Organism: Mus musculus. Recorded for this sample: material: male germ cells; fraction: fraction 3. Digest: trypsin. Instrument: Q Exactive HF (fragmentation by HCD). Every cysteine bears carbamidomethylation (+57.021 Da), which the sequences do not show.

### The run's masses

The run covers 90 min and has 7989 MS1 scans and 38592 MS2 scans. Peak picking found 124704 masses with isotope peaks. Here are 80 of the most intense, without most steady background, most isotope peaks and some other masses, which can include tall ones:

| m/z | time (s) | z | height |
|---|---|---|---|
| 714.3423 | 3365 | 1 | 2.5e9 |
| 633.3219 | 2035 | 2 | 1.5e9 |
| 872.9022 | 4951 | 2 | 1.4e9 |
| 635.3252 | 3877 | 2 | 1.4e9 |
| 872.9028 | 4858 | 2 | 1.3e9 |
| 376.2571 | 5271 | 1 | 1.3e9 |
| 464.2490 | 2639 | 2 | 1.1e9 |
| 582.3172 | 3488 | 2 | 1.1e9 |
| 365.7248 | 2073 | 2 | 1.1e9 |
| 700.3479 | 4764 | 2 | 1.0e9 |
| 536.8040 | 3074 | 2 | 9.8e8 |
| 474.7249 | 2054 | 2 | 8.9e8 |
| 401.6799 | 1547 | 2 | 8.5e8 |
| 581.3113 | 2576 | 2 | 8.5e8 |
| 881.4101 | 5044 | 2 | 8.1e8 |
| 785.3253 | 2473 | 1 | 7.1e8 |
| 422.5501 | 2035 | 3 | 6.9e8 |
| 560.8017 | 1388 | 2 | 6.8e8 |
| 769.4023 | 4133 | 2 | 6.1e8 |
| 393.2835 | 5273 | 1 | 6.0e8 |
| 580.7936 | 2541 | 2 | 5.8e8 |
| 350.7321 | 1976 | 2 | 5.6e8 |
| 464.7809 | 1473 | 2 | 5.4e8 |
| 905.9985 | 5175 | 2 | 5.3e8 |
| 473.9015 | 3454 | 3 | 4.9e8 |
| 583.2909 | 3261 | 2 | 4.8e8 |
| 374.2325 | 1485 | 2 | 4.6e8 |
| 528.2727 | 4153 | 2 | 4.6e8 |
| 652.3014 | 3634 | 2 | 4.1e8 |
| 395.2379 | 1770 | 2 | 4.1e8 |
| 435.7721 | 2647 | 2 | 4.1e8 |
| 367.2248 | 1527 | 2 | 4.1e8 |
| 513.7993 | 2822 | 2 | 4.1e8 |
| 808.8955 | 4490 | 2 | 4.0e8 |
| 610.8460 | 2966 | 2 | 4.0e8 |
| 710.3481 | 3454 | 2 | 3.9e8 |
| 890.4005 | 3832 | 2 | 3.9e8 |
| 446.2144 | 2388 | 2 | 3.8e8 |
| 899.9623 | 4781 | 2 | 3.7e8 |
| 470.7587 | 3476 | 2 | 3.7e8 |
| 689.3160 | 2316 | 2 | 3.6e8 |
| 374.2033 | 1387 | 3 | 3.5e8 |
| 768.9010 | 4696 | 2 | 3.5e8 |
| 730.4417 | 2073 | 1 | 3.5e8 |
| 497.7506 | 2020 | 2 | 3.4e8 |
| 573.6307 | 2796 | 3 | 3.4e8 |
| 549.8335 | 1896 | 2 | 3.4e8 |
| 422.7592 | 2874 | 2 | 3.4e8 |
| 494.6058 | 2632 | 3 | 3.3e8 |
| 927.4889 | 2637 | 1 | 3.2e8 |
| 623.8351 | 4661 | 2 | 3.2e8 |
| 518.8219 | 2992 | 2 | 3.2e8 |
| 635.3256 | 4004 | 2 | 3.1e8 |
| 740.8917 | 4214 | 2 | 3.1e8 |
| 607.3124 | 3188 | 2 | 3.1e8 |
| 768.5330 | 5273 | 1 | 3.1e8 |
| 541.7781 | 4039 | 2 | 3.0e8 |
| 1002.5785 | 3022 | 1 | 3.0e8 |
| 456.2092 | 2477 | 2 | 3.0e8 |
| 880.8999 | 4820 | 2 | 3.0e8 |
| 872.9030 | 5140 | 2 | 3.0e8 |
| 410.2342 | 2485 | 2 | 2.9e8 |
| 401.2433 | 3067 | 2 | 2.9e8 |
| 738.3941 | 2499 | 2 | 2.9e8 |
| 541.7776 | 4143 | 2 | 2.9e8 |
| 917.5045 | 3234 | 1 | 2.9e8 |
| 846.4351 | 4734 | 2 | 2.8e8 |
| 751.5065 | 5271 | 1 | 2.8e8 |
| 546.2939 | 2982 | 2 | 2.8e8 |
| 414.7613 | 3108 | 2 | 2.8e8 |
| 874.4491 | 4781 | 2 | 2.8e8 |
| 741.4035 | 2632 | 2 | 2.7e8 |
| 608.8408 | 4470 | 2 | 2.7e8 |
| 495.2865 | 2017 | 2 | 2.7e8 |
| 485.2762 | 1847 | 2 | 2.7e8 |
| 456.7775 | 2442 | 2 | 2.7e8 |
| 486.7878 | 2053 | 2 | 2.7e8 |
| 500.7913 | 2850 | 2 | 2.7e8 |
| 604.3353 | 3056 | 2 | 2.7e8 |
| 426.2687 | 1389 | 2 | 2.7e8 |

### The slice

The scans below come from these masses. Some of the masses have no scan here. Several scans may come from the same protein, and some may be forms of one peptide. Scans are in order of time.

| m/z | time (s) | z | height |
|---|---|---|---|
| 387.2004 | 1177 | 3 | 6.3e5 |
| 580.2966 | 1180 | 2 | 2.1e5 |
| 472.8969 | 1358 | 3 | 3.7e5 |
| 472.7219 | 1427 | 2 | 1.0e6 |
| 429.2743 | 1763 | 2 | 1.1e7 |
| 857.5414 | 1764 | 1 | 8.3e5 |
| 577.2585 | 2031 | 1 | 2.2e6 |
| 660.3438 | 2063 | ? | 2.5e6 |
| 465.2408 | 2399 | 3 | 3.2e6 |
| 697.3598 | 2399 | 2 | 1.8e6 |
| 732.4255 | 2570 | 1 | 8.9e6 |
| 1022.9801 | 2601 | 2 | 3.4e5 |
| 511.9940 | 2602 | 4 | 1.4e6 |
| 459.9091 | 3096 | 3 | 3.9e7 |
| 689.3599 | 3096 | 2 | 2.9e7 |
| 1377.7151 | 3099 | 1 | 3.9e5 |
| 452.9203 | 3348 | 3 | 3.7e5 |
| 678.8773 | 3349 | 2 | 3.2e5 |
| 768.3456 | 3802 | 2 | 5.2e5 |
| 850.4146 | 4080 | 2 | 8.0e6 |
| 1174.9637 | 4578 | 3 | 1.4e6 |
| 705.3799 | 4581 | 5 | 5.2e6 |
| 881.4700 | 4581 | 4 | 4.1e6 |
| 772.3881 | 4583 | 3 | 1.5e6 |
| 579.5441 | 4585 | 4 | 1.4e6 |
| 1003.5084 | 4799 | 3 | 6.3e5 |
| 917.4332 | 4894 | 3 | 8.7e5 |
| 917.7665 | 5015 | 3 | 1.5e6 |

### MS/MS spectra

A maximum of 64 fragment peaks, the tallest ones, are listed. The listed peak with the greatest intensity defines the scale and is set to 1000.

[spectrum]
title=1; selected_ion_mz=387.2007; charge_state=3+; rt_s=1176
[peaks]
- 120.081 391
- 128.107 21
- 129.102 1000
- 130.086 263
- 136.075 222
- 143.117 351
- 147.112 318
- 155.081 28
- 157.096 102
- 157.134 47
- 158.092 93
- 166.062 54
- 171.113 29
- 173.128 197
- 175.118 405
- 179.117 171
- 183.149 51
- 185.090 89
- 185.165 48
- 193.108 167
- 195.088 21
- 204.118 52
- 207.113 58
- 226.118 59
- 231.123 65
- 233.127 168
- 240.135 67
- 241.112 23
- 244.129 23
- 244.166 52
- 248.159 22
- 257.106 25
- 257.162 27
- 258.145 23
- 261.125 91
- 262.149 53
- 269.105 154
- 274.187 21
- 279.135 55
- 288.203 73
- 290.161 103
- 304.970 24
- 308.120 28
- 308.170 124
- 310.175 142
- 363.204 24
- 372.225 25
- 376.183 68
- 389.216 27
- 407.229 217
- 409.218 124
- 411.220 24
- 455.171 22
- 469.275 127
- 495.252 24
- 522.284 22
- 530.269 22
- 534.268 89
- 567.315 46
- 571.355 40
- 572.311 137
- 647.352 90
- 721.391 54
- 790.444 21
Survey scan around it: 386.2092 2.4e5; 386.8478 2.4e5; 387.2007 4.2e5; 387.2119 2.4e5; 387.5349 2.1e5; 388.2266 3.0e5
Marked peaks: 147.112 is y1 +K | 310.175 is y2 +Y | 407.229 is y3 +P | 204.118 is y3^2 | 721.391 is y6 +GEK | 495.252 is y8^2 +HM | 171.113 is b2 +GI | 308.170 is b3 +H | 129.102 is y1-18 | 130.086 is y1-17 | 389.216 is y3-18 | 647.352 is y5-17 | 290.161 is b3-18 | 143.117 is a2 | 455.171 is internal-HMGE | 136.075 is Imm-Y
Best candidate: GIHMGEKPYK
Match confidence: 0.99

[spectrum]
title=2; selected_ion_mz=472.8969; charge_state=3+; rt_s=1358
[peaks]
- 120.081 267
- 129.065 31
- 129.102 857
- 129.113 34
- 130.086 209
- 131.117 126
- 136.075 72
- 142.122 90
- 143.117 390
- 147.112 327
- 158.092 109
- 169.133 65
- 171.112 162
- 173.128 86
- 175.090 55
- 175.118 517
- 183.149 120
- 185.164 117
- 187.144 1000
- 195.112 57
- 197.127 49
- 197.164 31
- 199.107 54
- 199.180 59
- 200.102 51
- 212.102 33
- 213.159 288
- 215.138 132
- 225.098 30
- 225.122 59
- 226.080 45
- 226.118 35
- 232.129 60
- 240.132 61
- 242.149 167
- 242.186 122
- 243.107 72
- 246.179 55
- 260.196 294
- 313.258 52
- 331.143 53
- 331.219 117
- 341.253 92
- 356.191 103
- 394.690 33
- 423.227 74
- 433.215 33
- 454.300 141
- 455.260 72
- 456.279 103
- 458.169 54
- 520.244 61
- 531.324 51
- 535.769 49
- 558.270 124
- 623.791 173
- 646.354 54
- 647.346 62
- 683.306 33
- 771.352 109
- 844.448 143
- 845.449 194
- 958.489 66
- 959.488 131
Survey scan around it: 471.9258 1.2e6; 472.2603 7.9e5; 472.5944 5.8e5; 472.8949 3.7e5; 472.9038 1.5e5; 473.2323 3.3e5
Marked peaks: 175.118 is y1 +R | 331.219 is y2 +R | 394.690 is y6^2 | 558.270 is y9^2 +AQQ | 623.791 is y10^2 +M | 171.112 is b2 +AV | 158.092 is y1-17 | 771.352 is y6-17 | 143.117 is a2 | 331.143 is internal-MAQ | 458.169 is internal-PNMD | 129.113 is Imm-R
Best candidate: AVMAQQPNMDRR
Match confidence: 0.90

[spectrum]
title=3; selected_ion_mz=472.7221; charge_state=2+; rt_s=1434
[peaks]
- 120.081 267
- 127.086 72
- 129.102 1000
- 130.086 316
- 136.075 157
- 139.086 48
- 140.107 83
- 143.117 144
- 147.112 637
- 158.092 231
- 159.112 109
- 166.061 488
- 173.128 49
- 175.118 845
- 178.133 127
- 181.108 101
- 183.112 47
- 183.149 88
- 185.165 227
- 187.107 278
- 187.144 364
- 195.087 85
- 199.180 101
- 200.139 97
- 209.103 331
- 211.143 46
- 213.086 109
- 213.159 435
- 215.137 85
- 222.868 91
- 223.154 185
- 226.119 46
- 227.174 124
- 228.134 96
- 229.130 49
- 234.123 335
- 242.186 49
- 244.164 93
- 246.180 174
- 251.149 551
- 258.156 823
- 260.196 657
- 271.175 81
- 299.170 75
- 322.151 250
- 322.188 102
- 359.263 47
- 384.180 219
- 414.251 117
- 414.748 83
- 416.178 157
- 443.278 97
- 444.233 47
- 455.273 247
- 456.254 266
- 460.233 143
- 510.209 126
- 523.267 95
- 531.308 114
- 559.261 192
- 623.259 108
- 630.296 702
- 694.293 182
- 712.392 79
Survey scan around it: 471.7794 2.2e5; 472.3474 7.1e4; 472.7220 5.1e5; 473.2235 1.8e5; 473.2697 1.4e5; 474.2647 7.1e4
Marked peaks: 175.118 is y1 +R | 322.151 is y2 +M[+15.9949] | 623.259 is y4 +WD | 694.293 is y5 +A | 416.178 is y6^2 +H | 251.149 is b2 +IH | 322.188 is b3 +A | 158.092 is y1-17 | 258.156 is y2-64 | 559.261 is y4-64 | 630.296 is y5-64 | 384.180 is y6-64^2 | 223.154 is a2
Best candidate: IHAWDM[+15.9949]R
Match confidence: 0.98

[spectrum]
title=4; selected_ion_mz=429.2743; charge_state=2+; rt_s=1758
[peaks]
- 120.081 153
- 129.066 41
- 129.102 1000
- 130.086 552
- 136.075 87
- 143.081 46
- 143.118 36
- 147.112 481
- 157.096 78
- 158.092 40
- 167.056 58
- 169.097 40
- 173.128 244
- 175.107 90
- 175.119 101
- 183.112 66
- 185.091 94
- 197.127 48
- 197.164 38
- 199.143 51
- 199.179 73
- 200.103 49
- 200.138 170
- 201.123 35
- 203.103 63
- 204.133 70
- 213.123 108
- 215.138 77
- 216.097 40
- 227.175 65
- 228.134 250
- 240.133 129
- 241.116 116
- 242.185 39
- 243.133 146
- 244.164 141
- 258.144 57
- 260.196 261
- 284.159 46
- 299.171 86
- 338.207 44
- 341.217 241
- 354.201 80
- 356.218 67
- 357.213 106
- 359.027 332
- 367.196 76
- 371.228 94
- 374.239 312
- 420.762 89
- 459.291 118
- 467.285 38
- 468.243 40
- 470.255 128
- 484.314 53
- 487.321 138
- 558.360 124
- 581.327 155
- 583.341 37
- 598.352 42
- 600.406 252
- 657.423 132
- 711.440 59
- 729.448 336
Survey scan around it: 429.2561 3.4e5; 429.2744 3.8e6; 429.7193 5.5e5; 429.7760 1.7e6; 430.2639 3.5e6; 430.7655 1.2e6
Marked peaks: 147.112 is y1 +K | 260.196 is y2 +L | 374.239 is y3 +N | 487.321 is y4 +L | 244.164 is y4^2 | 600.406 is y5 +L | 729.448 is y6 +E | 258.144 is b2 +KE | 371.228 is b3 +L | 484.314 is b4 +L | 598.352 is b5 +N | 711.440 is b6 +L | 356.218 is b6^2 | 129.102 is y1-18 | 130.086 is y1-17 | 242.185 is y2-18 | 357.213 is y3-17 | 240.133 is b2-18 | 241.116 is b2-17 | 354.201 is b3-17 | 467.285 is b4-17 | 581.327 is b5-17 | 420.762 is precursor-17^2 | 199.179 is internal-LL-28 | 200.138 is internal-LN-28 | 215.138 is internal-EL-28 | 227.175 is internal-LL | 228.134 is internal-LN | 243.133 is internal-EL | 341.217 is internal-LLN
Best candidate: KELLNLK
Match confidence: 0.90
Other contenders: KELINIK (0.05)

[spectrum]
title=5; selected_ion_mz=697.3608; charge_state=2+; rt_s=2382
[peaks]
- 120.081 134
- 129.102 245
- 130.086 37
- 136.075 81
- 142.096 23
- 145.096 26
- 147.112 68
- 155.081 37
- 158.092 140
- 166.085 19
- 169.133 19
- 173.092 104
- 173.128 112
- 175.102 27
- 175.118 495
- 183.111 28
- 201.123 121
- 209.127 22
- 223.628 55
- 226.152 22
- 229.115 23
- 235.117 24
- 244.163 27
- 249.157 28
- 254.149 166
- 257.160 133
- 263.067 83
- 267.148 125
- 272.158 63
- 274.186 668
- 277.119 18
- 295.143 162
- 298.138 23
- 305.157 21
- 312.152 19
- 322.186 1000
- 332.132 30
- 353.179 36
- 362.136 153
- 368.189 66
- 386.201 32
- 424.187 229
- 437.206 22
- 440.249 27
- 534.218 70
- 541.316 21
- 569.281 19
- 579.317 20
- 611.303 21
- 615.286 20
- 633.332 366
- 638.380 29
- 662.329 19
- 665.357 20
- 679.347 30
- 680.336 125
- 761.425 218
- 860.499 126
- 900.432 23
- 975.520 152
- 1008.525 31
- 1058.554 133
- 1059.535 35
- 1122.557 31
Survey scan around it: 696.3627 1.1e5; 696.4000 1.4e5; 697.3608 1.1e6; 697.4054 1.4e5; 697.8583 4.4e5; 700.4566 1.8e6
Marked peaks: 175.118 is y1 +R | 322.186 is y2 +F | 437.206 is y3 +D | 633.332 is y5 +PV | 761.425 is y6 +K | 860.499 is y7 +V | 975.520 is y8 +D | 1122.557 is y9 +M[+15.9949] | 173.092 is b2 +AT | 272.158 is b3 +V | 534.218 is b5 +M[+15.9949]D | 158.092 is y1-17 | 305.157 is y2-17 | 1058.554 is y9-64 | 155.081 is b2-18 | 254.149 is b3-18 | 615.286 is b6-18 | 1008.525 is b10-64 | 145.096 is a2 | 244.163 is a3 | 665.357 is precursor-64^2 | 173.128 is internal-TV-28 | 183.111 is internal-TV-18 | 201.123 is internal-TV | 226.152 is internal-KP | 263.067 is internal-M[+15.9949]D | 312.152 is internal-PVD | 362.136 is internal-VM[+15.9949]D | 440.249 is internal-DVKP | 120.081 is Imm-F
Best candidate: ATVM[+15.9949]DVKPVDFR
Match confidence: 0.99

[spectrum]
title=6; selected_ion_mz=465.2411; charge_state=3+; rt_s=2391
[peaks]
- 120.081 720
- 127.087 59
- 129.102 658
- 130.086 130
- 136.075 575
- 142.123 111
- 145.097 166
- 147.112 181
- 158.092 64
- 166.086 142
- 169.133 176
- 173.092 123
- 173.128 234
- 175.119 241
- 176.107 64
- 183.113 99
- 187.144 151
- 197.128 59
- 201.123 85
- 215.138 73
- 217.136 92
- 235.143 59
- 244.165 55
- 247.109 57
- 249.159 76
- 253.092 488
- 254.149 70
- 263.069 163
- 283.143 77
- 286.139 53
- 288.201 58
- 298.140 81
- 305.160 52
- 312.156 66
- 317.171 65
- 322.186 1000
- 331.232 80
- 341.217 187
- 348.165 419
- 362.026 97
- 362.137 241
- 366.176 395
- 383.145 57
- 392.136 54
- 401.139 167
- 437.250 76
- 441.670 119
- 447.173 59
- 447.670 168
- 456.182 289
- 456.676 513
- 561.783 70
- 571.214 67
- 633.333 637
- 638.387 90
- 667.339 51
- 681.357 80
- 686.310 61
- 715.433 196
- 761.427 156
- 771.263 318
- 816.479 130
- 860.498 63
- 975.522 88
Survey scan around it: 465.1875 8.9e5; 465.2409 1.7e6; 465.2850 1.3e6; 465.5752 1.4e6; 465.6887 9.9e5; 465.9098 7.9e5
The same neutral mass as scan 5, in a different charge state and at about the same time. The peaks in common include scan 5's b2, y1, y2, y5, y6, y7 and y8.
Marked peaks: 175.119 is y1 +R | 322.186 is y2 +F | 633.333 is y5 +PVD | 317.171 is y5^2 | 761.427 is y6 +K | 860.498 is y7 +V | 975.522 is y8 +D | 561.783 is y9^2 +M[+15.9949] | 173.092 is b2 +AT | 158.092 is y1-17 | 305.160 is y2-17 | 254.149 is b3-18 | 145.097 is a2 | 244.165 is a3 | 312.156 is internal-PVD | 362.137 is internal-VM[+15.9949]D | 120.081 is Imm-F
Best candidate: ATVM[+15.9949]DVKPVDFR
Match confidence: 0.99

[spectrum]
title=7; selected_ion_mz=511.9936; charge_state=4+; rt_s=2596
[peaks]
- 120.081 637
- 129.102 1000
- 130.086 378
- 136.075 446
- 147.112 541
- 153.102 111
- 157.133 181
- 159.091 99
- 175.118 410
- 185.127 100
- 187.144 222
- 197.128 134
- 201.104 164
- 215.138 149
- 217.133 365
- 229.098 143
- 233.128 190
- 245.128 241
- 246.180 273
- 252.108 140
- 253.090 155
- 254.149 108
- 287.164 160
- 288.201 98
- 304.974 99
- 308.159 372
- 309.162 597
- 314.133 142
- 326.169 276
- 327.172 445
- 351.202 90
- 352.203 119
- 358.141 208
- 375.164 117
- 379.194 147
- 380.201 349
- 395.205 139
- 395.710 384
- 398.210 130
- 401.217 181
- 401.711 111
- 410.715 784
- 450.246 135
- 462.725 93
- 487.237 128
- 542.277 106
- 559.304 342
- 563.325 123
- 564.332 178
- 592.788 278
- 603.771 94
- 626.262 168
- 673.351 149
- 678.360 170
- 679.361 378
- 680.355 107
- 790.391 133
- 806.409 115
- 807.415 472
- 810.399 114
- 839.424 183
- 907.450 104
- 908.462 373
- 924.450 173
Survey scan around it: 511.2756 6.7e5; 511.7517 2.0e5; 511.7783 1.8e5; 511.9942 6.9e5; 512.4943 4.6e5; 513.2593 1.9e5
Marked peaks: 147.112 is y1 +K | 246.180 is y2 +V | 559.304 is y5 +PSE | 673.351 is y6 +N | 810.399 is y7 +H | 924.450 is y8 +N | 462.725 is y8^2 | 592.788 is y10^2 +PY | 129.102 is y1-18 | 130.086 is y1-17 | 542.277 is y5-17 | 487.237 is b4-17 | 314.133 is internal-PSE | 358.141 is internal-PME | 375.164 is internal-PYN | 626.262 is internal-PYNHN | 120.081 is Imm-F | 136.075 is Imm-Y
Best candidate: MKPFPMEPYNHNPSEVK
Match confidence: 0.90

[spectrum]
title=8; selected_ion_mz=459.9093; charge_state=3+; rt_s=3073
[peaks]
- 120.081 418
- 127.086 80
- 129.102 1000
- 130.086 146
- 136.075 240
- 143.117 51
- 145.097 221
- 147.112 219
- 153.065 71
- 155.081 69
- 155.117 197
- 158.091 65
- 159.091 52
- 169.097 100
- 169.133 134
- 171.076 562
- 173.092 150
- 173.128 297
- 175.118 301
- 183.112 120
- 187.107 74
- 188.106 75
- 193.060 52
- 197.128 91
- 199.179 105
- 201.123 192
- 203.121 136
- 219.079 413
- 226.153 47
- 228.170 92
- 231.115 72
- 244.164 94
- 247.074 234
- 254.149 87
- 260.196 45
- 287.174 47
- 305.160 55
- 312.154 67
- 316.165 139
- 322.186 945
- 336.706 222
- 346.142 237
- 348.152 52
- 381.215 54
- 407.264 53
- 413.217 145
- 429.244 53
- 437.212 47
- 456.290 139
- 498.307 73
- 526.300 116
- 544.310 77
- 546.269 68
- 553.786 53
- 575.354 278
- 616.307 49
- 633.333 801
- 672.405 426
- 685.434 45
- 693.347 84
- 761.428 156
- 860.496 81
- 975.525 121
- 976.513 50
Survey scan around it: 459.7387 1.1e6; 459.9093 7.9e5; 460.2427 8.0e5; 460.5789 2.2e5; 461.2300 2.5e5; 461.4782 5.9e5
Relative to scan 6, the neutral mass is about 16.00 Da lighter. The peaks in common include scan 6's b2, y1, y2, y5, y6, y7 and y8. Shifted by that mass, divided by the ion's charge: that scan's y9^2 to 553.786.
Marked peaks: 175.118 is y1 +R | 322.186 is y2 +F | 437.212 is y3 +D | 633.333 is y5 +PV | 761.428 is y6 +K | 381.215 is y6^2 | 860.496 is y7 +V | 975.525 is y8 +D | 553.786 is y9^2 +M | 173.092 is b2 +AT | 158.091 is y1-17 | 305.160 is y2-17 | 616.307 is y5-17 | 155.081 is b2-18 | 254.149 is b3-18 | 145.097 is a2 | 244.164 is a3 | 312.154 is internal-PVD | 346.142 is internal-VMD | 120.081 is Imm-F
Best candidate: ATVMDVKPVDFR
Match confidence: 0.99

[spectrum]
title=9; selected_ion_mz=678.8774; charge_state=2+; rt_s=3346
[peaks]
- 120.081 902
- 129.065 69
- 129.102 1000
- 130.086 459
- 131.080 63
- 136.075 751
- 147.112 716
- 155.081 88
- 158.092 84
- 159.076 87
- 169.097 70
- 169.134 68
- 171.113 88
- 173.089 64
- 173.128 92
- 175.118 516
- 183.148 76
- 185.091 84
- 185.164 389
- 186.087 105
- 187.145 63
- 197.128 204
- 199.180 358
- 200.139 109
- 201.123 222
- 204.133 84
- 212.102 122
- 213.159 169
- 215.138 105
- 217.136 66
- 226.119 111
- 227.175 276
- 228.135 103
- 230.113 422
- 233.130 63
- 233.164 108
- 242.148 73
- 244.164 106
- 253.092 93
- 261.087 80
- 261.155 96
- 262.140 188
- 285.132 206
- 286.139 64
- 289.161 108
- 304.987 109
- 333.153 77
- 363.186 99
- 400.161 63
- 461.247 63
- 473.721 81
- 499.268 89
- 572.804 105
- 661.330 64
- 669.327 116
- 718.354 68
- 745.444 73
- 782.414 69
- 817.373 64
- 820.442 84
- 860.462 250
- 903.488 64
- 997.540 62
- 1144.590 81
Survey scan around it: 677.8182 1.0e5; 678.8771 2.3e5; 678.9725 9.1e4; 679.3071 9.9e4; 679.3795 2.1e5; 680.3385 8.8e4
Marked peaks: 147.112 is y1 +K | 262.140 is y2 +D | 363.186 is y3 +T | 745.444 is y7 | 860.462 is y8 +D | 997.540 is y9 +H | 499.268 is y9^2 | 1144.590 is y10 +F | 572.804 is y10^2 | 213.159 is b2 +VI | 782.414 is b7 | 129.102 is y1-18 | 130.086 is y1-17 | 185.164 is a2 | 286.139 is internal-DVA | 400.161 is internal-FHD | 120.081 is Imm-F
Best candidate: VIFHDVAVLTDK
Match confidence: 0.99

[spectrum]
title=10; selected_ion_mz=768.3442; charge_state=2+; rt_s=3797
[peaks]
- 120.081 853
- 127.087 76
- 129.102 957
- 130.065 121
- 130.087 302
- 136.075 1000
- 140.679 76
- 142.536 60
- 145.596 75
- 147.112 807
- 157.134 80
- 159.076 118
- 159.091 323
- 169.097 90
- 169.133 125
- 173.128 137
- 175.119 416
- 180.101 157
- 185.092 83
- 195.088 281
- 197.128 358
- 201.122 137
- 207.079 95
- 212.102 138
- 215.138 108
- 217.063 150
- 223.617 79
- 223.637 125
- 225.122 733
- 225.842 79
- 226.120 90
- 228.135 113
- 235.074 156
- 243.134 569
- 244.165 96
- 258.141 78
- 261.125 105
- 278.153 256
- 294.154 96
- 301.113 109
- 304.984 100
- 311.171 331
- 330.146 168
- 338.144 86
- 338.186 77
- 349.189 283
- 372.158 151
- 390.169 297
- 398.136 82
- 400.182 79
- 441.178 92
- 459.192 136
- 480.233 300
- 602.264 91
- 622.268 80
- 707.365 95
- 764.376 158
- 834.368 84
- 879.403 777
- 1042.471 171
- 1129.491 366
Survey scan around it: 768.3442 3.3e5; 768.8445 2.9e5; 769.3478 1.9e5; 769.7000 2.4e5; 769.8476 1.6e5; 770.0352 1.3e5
Marked peaks: nothing assigned
Best candidate: not identified

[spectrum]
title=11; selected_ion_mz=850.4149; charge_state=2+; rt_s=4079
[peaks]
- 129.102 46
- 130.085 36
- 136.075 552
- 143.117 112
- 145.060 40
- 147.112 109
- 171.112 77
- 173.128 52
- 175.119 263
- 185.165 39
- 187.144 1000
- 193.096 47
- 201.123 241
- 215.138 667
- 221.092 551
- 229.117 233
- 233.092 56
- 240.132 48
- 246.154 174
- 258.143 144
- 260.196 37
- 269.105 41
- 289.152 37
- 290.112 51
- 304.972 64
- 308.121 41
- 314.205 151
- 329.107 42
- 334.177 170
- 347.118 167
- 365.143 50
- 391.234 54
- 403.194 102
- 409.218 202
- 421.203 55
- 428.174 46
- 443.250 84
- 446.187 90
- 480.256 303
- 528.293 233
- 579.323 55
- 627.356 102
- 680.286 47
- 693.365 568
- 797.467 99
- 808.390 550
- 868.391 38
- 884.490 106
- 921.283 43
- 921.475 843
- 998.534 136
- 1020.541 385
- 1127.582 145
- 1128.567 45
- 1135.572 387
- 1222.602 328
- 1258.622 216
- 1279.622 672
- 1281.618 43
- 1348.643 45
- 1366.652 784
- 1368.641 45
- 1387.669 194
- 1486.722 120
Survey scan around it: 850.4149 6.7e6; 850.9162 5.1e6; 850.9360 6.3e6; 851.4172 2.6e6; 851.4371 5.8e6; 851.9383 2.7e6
Marked peaks: 175.119 is y1 +R | 246.154 is y2 +A | 409.218 is y3 +Y | 480.256 is y4 +A | 579.323 is y5 +V | 693.365 is y6 +N | 808.390 is y7 +D | 921.475 is y8 +L | 1020.541 is y9 +V | 1135.572 is y10 +D | 1222.602 is y11 +S | 1279.622 is y12 +G | 1366.652 is y13 +S | 221.092 is b2 +YG | 334.177 is b3 +L | 421.203 is b4 +S | 680.286 is b7 +GSD | 1348.643 is y13-18 | 403.194 is b4-18 | 193.096 is a2 | 143.117 is internal-GL-28 | 145.060 is internal-SG | 171.112 is internal-GL | 173.128 is internal-LS-28 | 201.123 is internal-LS | 229.117 is internal-LD | 240.132 is internal-GLS-18 | 258.143 is internal-GLS | 347.118 is internal-SGSD | 136.075 is Imm-Y
Best candidate: YGLSGSDVLDNVAYAR
Match confidence: 0.99
Another precursor seems to contribute: TIVEMENSGLVHMLK (2+), giving 147.112 is y1 | 215.138 is b2 | 260.196 is y2 | 314.205 is b3 | 391.234 is y3 | 443.250 is b4 | 528.293 is y4 | 797.467 is y7 | 1127.582 is y10 | 1258.622 is y11 | 1387.669 is y12

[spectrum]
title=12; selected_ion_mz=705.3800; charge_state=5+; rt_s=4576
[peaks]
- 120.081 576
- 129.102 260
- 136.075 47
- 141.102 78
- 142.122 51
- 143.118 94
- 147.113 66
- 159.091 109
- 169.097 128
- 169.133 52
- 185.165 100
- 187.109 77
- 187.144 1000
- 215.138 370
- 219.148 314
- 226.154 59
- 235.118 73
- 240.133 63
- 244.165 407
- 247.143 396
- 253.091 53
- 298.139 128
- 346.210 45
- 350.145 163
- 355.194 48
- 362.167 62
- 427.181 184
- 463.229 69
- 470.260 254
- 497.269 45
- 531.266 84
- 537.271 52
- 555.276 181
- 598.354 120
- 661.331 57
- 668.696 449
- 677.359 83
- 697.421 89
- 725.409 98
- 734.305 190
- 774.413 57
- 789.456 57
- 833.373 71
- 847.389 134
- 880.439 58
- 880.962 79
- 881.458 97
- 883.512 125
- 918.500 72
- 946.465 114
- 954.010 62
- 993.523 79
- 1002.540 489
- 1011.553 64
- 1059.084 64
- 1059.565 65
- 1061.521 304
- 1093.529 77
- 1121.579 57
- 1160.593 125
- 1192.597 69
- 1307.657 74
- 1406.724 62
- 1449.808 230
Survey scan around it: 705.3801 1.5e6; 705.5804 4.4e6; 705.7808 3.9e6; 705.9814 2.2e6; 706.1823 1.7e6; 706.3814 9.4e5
Marked peaks: 147.113 is y1 +K | 244.165 is y2 +P | 187.109 is y3^2 +E | 470.260 is y4 +P | 598.354 is y5 +K | 697.421 is y6 +V | 1011.553 is y8 +QW | 1449.808 is y12 | 725.409 is y12^2 | 789.456 is y13^2 +K | 918.500 is y15^2 +EE | 954.010 is y16^2 +A | 1002.540 is y17^2 +P | 668.696 is y17^3 | 1059.084 is y18^2 +I | 215.138 is b2 +TI | 677.359 is b6 | 774.413 is b7 +P | 1061.521 is b10 +TAD | 531.266 is b10^2 | 1160.593 is b11 +V | 1307.657 is b12 +F | 1406.724 is b13 +V | 129.102 is y1-18 | 226.154 is y2-18 | 355.194 is y3-18 | 187.144 is a2 | 141.102 is internal-PA-28 | 169.097 is internal-PA | 219.148 is internal-VF-28 | 235.118 is internal-PH | 247.143 is internal-VF | 253.091 is internal-HD | 298.139 is internal-PAE | 346.210 is internal-VFV | 350.145 is internal-PHD | 427.181 is internal-PAEE | 463.229 is internal-LPHD | 555.276 is internal-PAEEK | 120.081 is Imm-F | 159.091 is Imm-W
Best candidate: TILPHDPTADVFVIPAEEKPVEIQWVKPEPK
Match confidence: 0.99

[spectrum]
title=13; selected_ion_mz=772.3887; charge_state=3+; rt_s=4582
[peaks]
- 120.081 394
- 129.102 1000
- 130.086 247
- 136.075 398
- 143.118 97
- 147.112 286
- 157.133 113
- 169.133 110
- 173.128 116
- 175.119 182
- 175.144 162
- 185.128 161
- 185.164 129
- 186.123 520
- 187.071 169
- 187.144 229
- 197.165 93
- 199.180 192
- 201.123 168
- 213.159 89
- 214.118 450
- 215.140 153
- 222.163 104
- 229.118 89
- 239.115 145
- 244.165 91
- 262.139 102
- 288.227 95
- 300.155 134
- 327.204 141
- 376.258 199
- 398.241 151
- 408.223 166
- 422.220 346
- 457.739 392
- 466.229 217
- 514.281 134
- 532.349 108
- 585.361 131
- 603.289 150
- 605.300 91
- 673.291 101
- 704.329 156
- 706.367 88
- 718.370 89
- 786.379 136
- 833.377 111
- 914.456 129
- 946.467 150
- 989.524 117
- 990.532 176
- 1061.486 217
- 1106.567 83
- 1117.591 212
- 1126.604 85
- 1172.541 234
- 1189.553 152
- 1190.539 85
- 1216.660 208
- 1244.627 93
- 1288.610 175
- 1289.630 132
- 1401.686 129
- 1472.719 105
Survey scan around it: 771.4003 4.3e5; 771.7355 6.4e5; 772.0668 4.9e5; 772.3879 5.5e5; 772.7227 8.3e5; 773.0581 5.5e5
Marked peaks: 147.112 is y1 +K | 262.139 is y2 +D | 466.229 is y4 +GF | 603.289 is y5 +H | 704.329 is y6 +T | 833.377 is y7 +E | 946.467 is y8 +L | 1061.486 is y9 +D | 1189.553 is y10 +Q | 1288.610 is y11 +V | 1401.686 is y12 +L | 1472.719 is y13 +A | 706.367 is b6 | 422.220 is b7^2 +H | 914.456 is b8 +A | 457.739 is b8^2 | 514.281 is b9^2 +L | 1126.604 is b10 +V | 129.102 is y1-18 | 130.086 is y1-17 | 1172.541 is y10-17 | 120.081 is Imm-F
Best candidate: KLTFDTHALVQDLETHGFDK
Match confidence: 0.99

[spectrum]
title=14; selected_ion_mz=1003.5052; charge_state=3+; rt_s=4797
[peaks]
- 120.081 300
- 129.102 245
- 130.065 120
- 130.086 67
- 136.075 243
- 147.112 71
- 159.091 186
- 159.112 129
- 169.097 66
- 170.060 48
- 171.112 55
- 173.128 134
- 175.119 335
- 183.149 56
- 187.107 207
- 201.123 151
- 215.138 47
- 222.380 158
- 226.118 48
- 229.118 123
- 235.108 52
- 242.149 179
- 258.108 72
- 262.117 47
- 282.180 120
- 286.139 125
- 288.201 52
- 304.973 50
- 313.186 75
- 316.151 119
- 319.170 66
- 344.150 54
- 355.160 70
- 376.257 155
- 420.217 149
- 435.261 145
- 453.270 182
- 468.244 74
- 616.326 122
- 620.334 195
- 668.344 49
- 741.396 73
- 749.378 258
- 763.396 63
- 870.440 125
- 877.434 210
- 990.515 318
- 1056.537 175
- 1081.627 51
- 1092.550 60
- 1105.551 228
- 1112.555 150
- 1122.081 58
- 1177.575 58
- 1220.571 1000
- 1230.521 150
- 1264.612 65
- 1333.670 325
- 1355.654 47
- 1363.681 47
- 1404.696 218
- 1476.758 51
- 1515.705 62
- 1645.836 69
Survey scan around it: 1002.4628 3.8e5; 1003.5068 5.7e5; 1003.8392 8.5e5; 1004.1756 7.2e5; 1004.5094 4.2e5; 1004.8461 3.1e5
Marked peaks: 175.119 is y1 +R | 319.170 is y3 +GS | 420.217 is y4 +T | 620.334 is y6 +SL | 749.378 is y7 +E | 877.434 is y8 +Q | 990.515 is y9 +L | 1105.551 is y10 +D | 1220.571 is y11 +N[+0.9840] | 1333.670 is y12 +L | 1404.696 is y13 +A | 1645.836 is y15 +LQ | 187.107 is b2 +VS | 1177.575 is b11 | 1264.612 is b12 +S | 1363.681 is b13 +V | 1476.758 is b14 +L | 1515.705 is y14-17 | 169.097 is b2-18 | 282.180 is b3-18 | 159.112 is a2 | 171.112 is internal-GL | 173.128 is internal-SL-28 | 201.123 is internal-SL | 215.138 is internal-LT | 229.118 is internal-LD | 242.149 is internal-LQ | 258.108 is internal-QE | 286.139 is internal-LDG | 313.186 is internal-LQA | 316.151 is internal-SLD | 355.160 is internal-QEP | 468.244 is internal-LQEP
Best candidate: VSLDGLQEPTHSVLQALN[+0.9840]DLQESLTGSR
Match confidence: 0.99

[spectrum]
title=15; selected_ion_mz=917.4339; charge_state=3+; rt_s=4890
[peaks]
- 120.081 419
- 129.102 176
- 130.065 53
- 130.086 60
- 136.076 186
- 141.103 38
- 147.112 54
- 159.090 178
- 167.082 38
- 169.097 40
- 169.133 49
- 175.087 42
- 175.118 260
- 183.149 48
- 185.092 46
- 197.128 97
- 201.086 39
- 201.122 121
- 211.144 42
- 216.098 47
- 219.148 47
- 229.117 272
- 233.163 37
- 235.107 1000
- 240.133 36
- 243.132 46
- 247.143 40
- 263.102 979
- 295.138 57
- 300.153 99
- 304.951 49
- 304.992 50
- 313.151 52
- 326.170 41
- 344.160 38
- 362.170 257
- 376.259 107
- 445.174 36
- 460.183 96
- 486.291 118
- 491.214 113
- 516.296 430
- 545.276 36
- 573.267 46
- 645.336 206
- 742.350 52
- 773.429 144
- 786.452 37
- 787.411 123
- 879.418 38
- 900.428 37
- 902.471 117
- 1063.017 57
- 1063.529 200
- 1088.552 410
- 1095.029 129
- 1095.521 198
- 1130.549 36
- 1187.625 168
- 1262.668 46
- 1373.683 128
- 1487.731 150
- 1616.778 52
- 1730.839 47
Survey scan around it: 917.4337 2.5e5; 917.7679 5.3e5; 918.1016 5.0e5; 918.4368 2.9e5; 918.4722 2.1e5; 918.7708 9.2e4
Marked peaks: 175.118 is y1 +R | 516.296 is y4 +PLM | 645.336 is y5 +E | 773.429 is y6 +K | 902.471 is y7 +E | 1088.552 is y8 +W | 1187.625 is y9 +V | 1373.683 is y10 +W | 1487.731 is y11 +N | 1616.778 is y12 +E | 1095.029 is y17^2 | 1130.549 is y18^2 +A | 263.102 is b2 +DF | 362.170 is b3 +V | 491.214 is b4 +E | 344.160 is b3-18 | 235.107 is a2 | 141.103 is internal-AP-28 | 167.082 is internal-PS-18 | 169.097 is internal-AP | 183.149 is internal-PL-28 | 185.092 is internal-PS | 201.086 is internal-EA | 201.122 is internal-VE-28 | 211.144 is internal-PL | 216.098 is internal-SQ | 219.148 is internal-FV-28 | 229.117 is internal-VE | 243.132 is internal-LE | 247.143 is internal-FV | 295.138 is internal-PSQ-18 | 300.153 is internal-VEA | 313.151 is internal-PSQ | 460.183 is internal-PSQM[+15.9949] | 573.267 is internal-WEKE | 120.081 is Imm-F | 159.090 is Imm-W | 1095.521 is y17^2+i
Best candidate: DFVEAPSQM[+15.9949]LENWVWEKEPLMR
Match confidence: 0.99

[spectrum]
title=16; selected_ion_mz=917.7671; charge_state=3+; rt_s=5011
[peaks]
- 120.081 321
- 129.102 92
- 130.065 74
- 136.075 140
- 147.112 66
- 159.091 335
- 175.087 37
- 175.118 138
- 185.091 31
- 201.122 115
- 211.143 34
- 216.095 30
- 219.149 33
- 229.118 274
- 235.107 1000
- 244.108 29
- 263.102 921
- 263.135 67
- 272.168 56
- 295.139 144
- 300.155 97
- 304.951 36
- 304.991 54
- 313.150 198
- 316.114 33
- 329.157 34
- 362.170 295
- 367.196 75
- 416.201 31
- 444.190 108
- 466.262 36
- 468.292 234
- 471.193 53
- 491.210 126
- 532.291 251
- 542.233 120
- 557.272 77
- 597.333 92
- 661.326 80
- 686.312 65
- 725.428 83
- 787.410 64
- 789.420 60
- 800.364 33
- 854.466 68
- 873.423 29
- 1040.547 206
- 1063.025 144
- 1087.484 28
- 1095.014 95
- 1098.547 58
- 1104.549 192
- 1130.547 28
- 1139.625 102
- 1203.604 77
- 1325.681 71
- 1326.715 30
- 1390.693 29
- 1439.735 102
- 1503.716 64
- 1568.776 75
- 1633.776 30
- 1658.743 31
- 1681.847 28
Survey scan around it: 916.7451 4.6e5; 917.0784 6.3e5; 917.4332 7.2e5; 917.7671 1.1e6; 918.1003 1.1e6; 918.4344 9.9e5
Marked peaks: 175.118 is y1 +R | 532.291 is y4 +PLM[+15.9949] | 661.326 is y5 +E | 789.420 is y6 +K | 1104.549 is y8 +WE | 1203.604 is y9 +V | 1503.716 is y11 +NW | 873.423 is y13^2 +LE | 1095.014 is y17^2 | 1130.547 is y18^2 +A | 263.102 is b2 +DF | 362.170 is b3 +V | 491.210 is b4 +E | 468.292 is y4-64 | 597.333 is y5-64 | 725.428 is y6-64 | 854.466 is y7-64 | 1040.547 is y8-64 | 1325.681 is y10-64 | 1439.735 is y11-64 | 1568.776 is y12-64 | 1681.847 is y13-64 | 1063.025 is y17-64^2 | 1098.547 is y18-64^2 | 235.107 is a2 | 185.091 is internal-PS | 201.122 is internal-VE-28 | 211.143 is internal-PL | 216.095 is internal-SQ | 229.118 is internal-VE | 295.139 is internal-PSQ-18 | 300.155 is internal-VEA | 313.150 is internal-PSQ | 444.190 is internal-PSQM | 557.272 is internal-PSQML | 686.312 is internal-PSQMLE | 120.081 is Imm-F | 159.091 is Imm-W
Best candidate: DFVEAPSQMLENWVWEKEPLM[+15.9949]R as its M+1 isotope
Match confidence: 0.95

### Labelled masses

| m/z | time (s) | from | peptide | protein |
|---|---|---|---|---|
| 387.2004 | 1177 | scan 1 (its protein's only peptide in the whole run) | GIHMGEKPYK | Zfp62 (rests on one peptide) |
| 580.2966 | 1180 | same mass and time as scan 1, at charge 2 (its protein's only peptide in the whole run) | GIHMGEKPYK | Zfp62 (rests on one peptide) |
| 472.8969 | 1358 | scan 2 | AVMAQQPNMDRR | Smg7 |
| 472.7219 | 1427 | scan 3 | IHAWDM[+15.9949]R | Thop1 |
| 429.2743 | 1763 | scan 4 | KELLNLK | Rad51 (or a close relative) |
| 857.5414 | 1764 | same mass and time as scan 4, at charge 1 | KELLNLK | Rad51 (or a close relative) |
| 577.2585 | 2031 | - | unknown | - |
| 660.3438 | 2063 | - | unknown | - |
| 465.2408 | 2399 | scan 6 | ATVM[+15.9949]DVKPVDFR | Rpa1 |
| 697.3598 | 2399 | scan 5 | ATVM[+15.9949]DVKPVDFR | Rpa1 |
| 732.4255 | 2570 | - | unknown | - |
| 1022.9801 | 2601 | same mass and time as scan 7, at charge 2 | MKPFPMEPYNHNPSEVK | Smg7 |
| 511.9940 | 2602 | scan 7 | MKPFPMEPYNHNPSEVK | Smg7 |
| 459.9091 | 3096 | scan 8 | ATVMDVKPVDFR | Rpa1 |
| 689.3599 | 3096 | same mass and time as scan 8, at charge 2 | ATVMDVKPVDFR | Rpa1 |
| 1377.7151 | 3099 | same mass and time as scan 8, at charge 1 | ATVMDVKPVDFR | Rpa1 |
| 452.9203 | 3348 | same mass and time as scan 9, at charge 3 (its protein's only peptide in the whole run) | VIFHDVAVLTDK | Xxylt1 (rests on one peptide) |
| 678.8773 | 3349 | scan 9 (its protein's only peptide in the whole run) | VIFHDVAVLTDK | Xxylt1 (rests on one peptide) |
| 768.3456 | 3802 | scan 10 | unknown | - |
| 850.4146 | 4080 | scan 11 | YGLSGSDVLDNVAYAR | Rad51 |
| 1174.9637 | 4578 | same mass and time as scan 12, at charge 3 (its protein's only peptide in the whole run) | TILPHDPTADVFVIPAEEKPVEIQWVKPEPK | Brix1 (rests on one peptide) |
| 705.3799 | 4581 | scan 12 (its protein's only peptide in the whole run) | TILPHDPTADVFVIPAEEKPVEIQWVKPEPK | Brix1 (rests on one peptide) |
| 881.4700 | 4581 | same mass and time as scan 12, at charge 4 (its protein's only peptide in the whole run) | TILPHDPTADVFVIPAEEKPVEIQWVKPEPK | Brix1 (rests on one peptide) |
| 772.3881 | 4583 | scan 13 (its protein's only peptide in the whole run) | KLTFDTHALVQDLETHGFDK | Ccdc90b (rests on one peptide) |
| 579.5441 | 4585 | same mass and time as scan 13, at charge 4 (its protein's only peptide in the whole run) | KLTFDTHALVQDLETHGFDK | Ccdc90b (rests on one peptide) |
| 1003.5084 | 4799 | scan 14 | VSLDGLQEPTHSVLQALN[+0.9840]DLQESLTGSR | Armc6 |
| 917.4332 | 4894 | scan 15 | DFVEAPSQM[+15.9949]LENWVWEKEPLMR | Thop1 |
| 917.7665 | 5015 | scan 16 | DFVEAPSQMLENWVWEKEPLM[+15.9949]R as its M+1 isotope | Thop1 |

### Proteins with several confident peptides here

- Scans 2 and 7: 2 peptides of Nonsense-mediated mRNA decay factor SMG7 (Smg7, Q5RJH6). These scans cover residues 800-816 and 833-844 of its 1138 residues.
- Scans 3, 15 and 16: 2 peptides of Thimet oligopeptidase (Thop1, Q8C1A5). These scans cover residues 332-338 and 499-520 of its 687 residues.
- Scans 4 and 11: 2 peptides of DNA repair protein RAD51 homolog 1 (Rad51, Q08297). These scans cover residues 58-64 and 178-193 of its 339 residues. 1 of the peptides could also come from a close relative.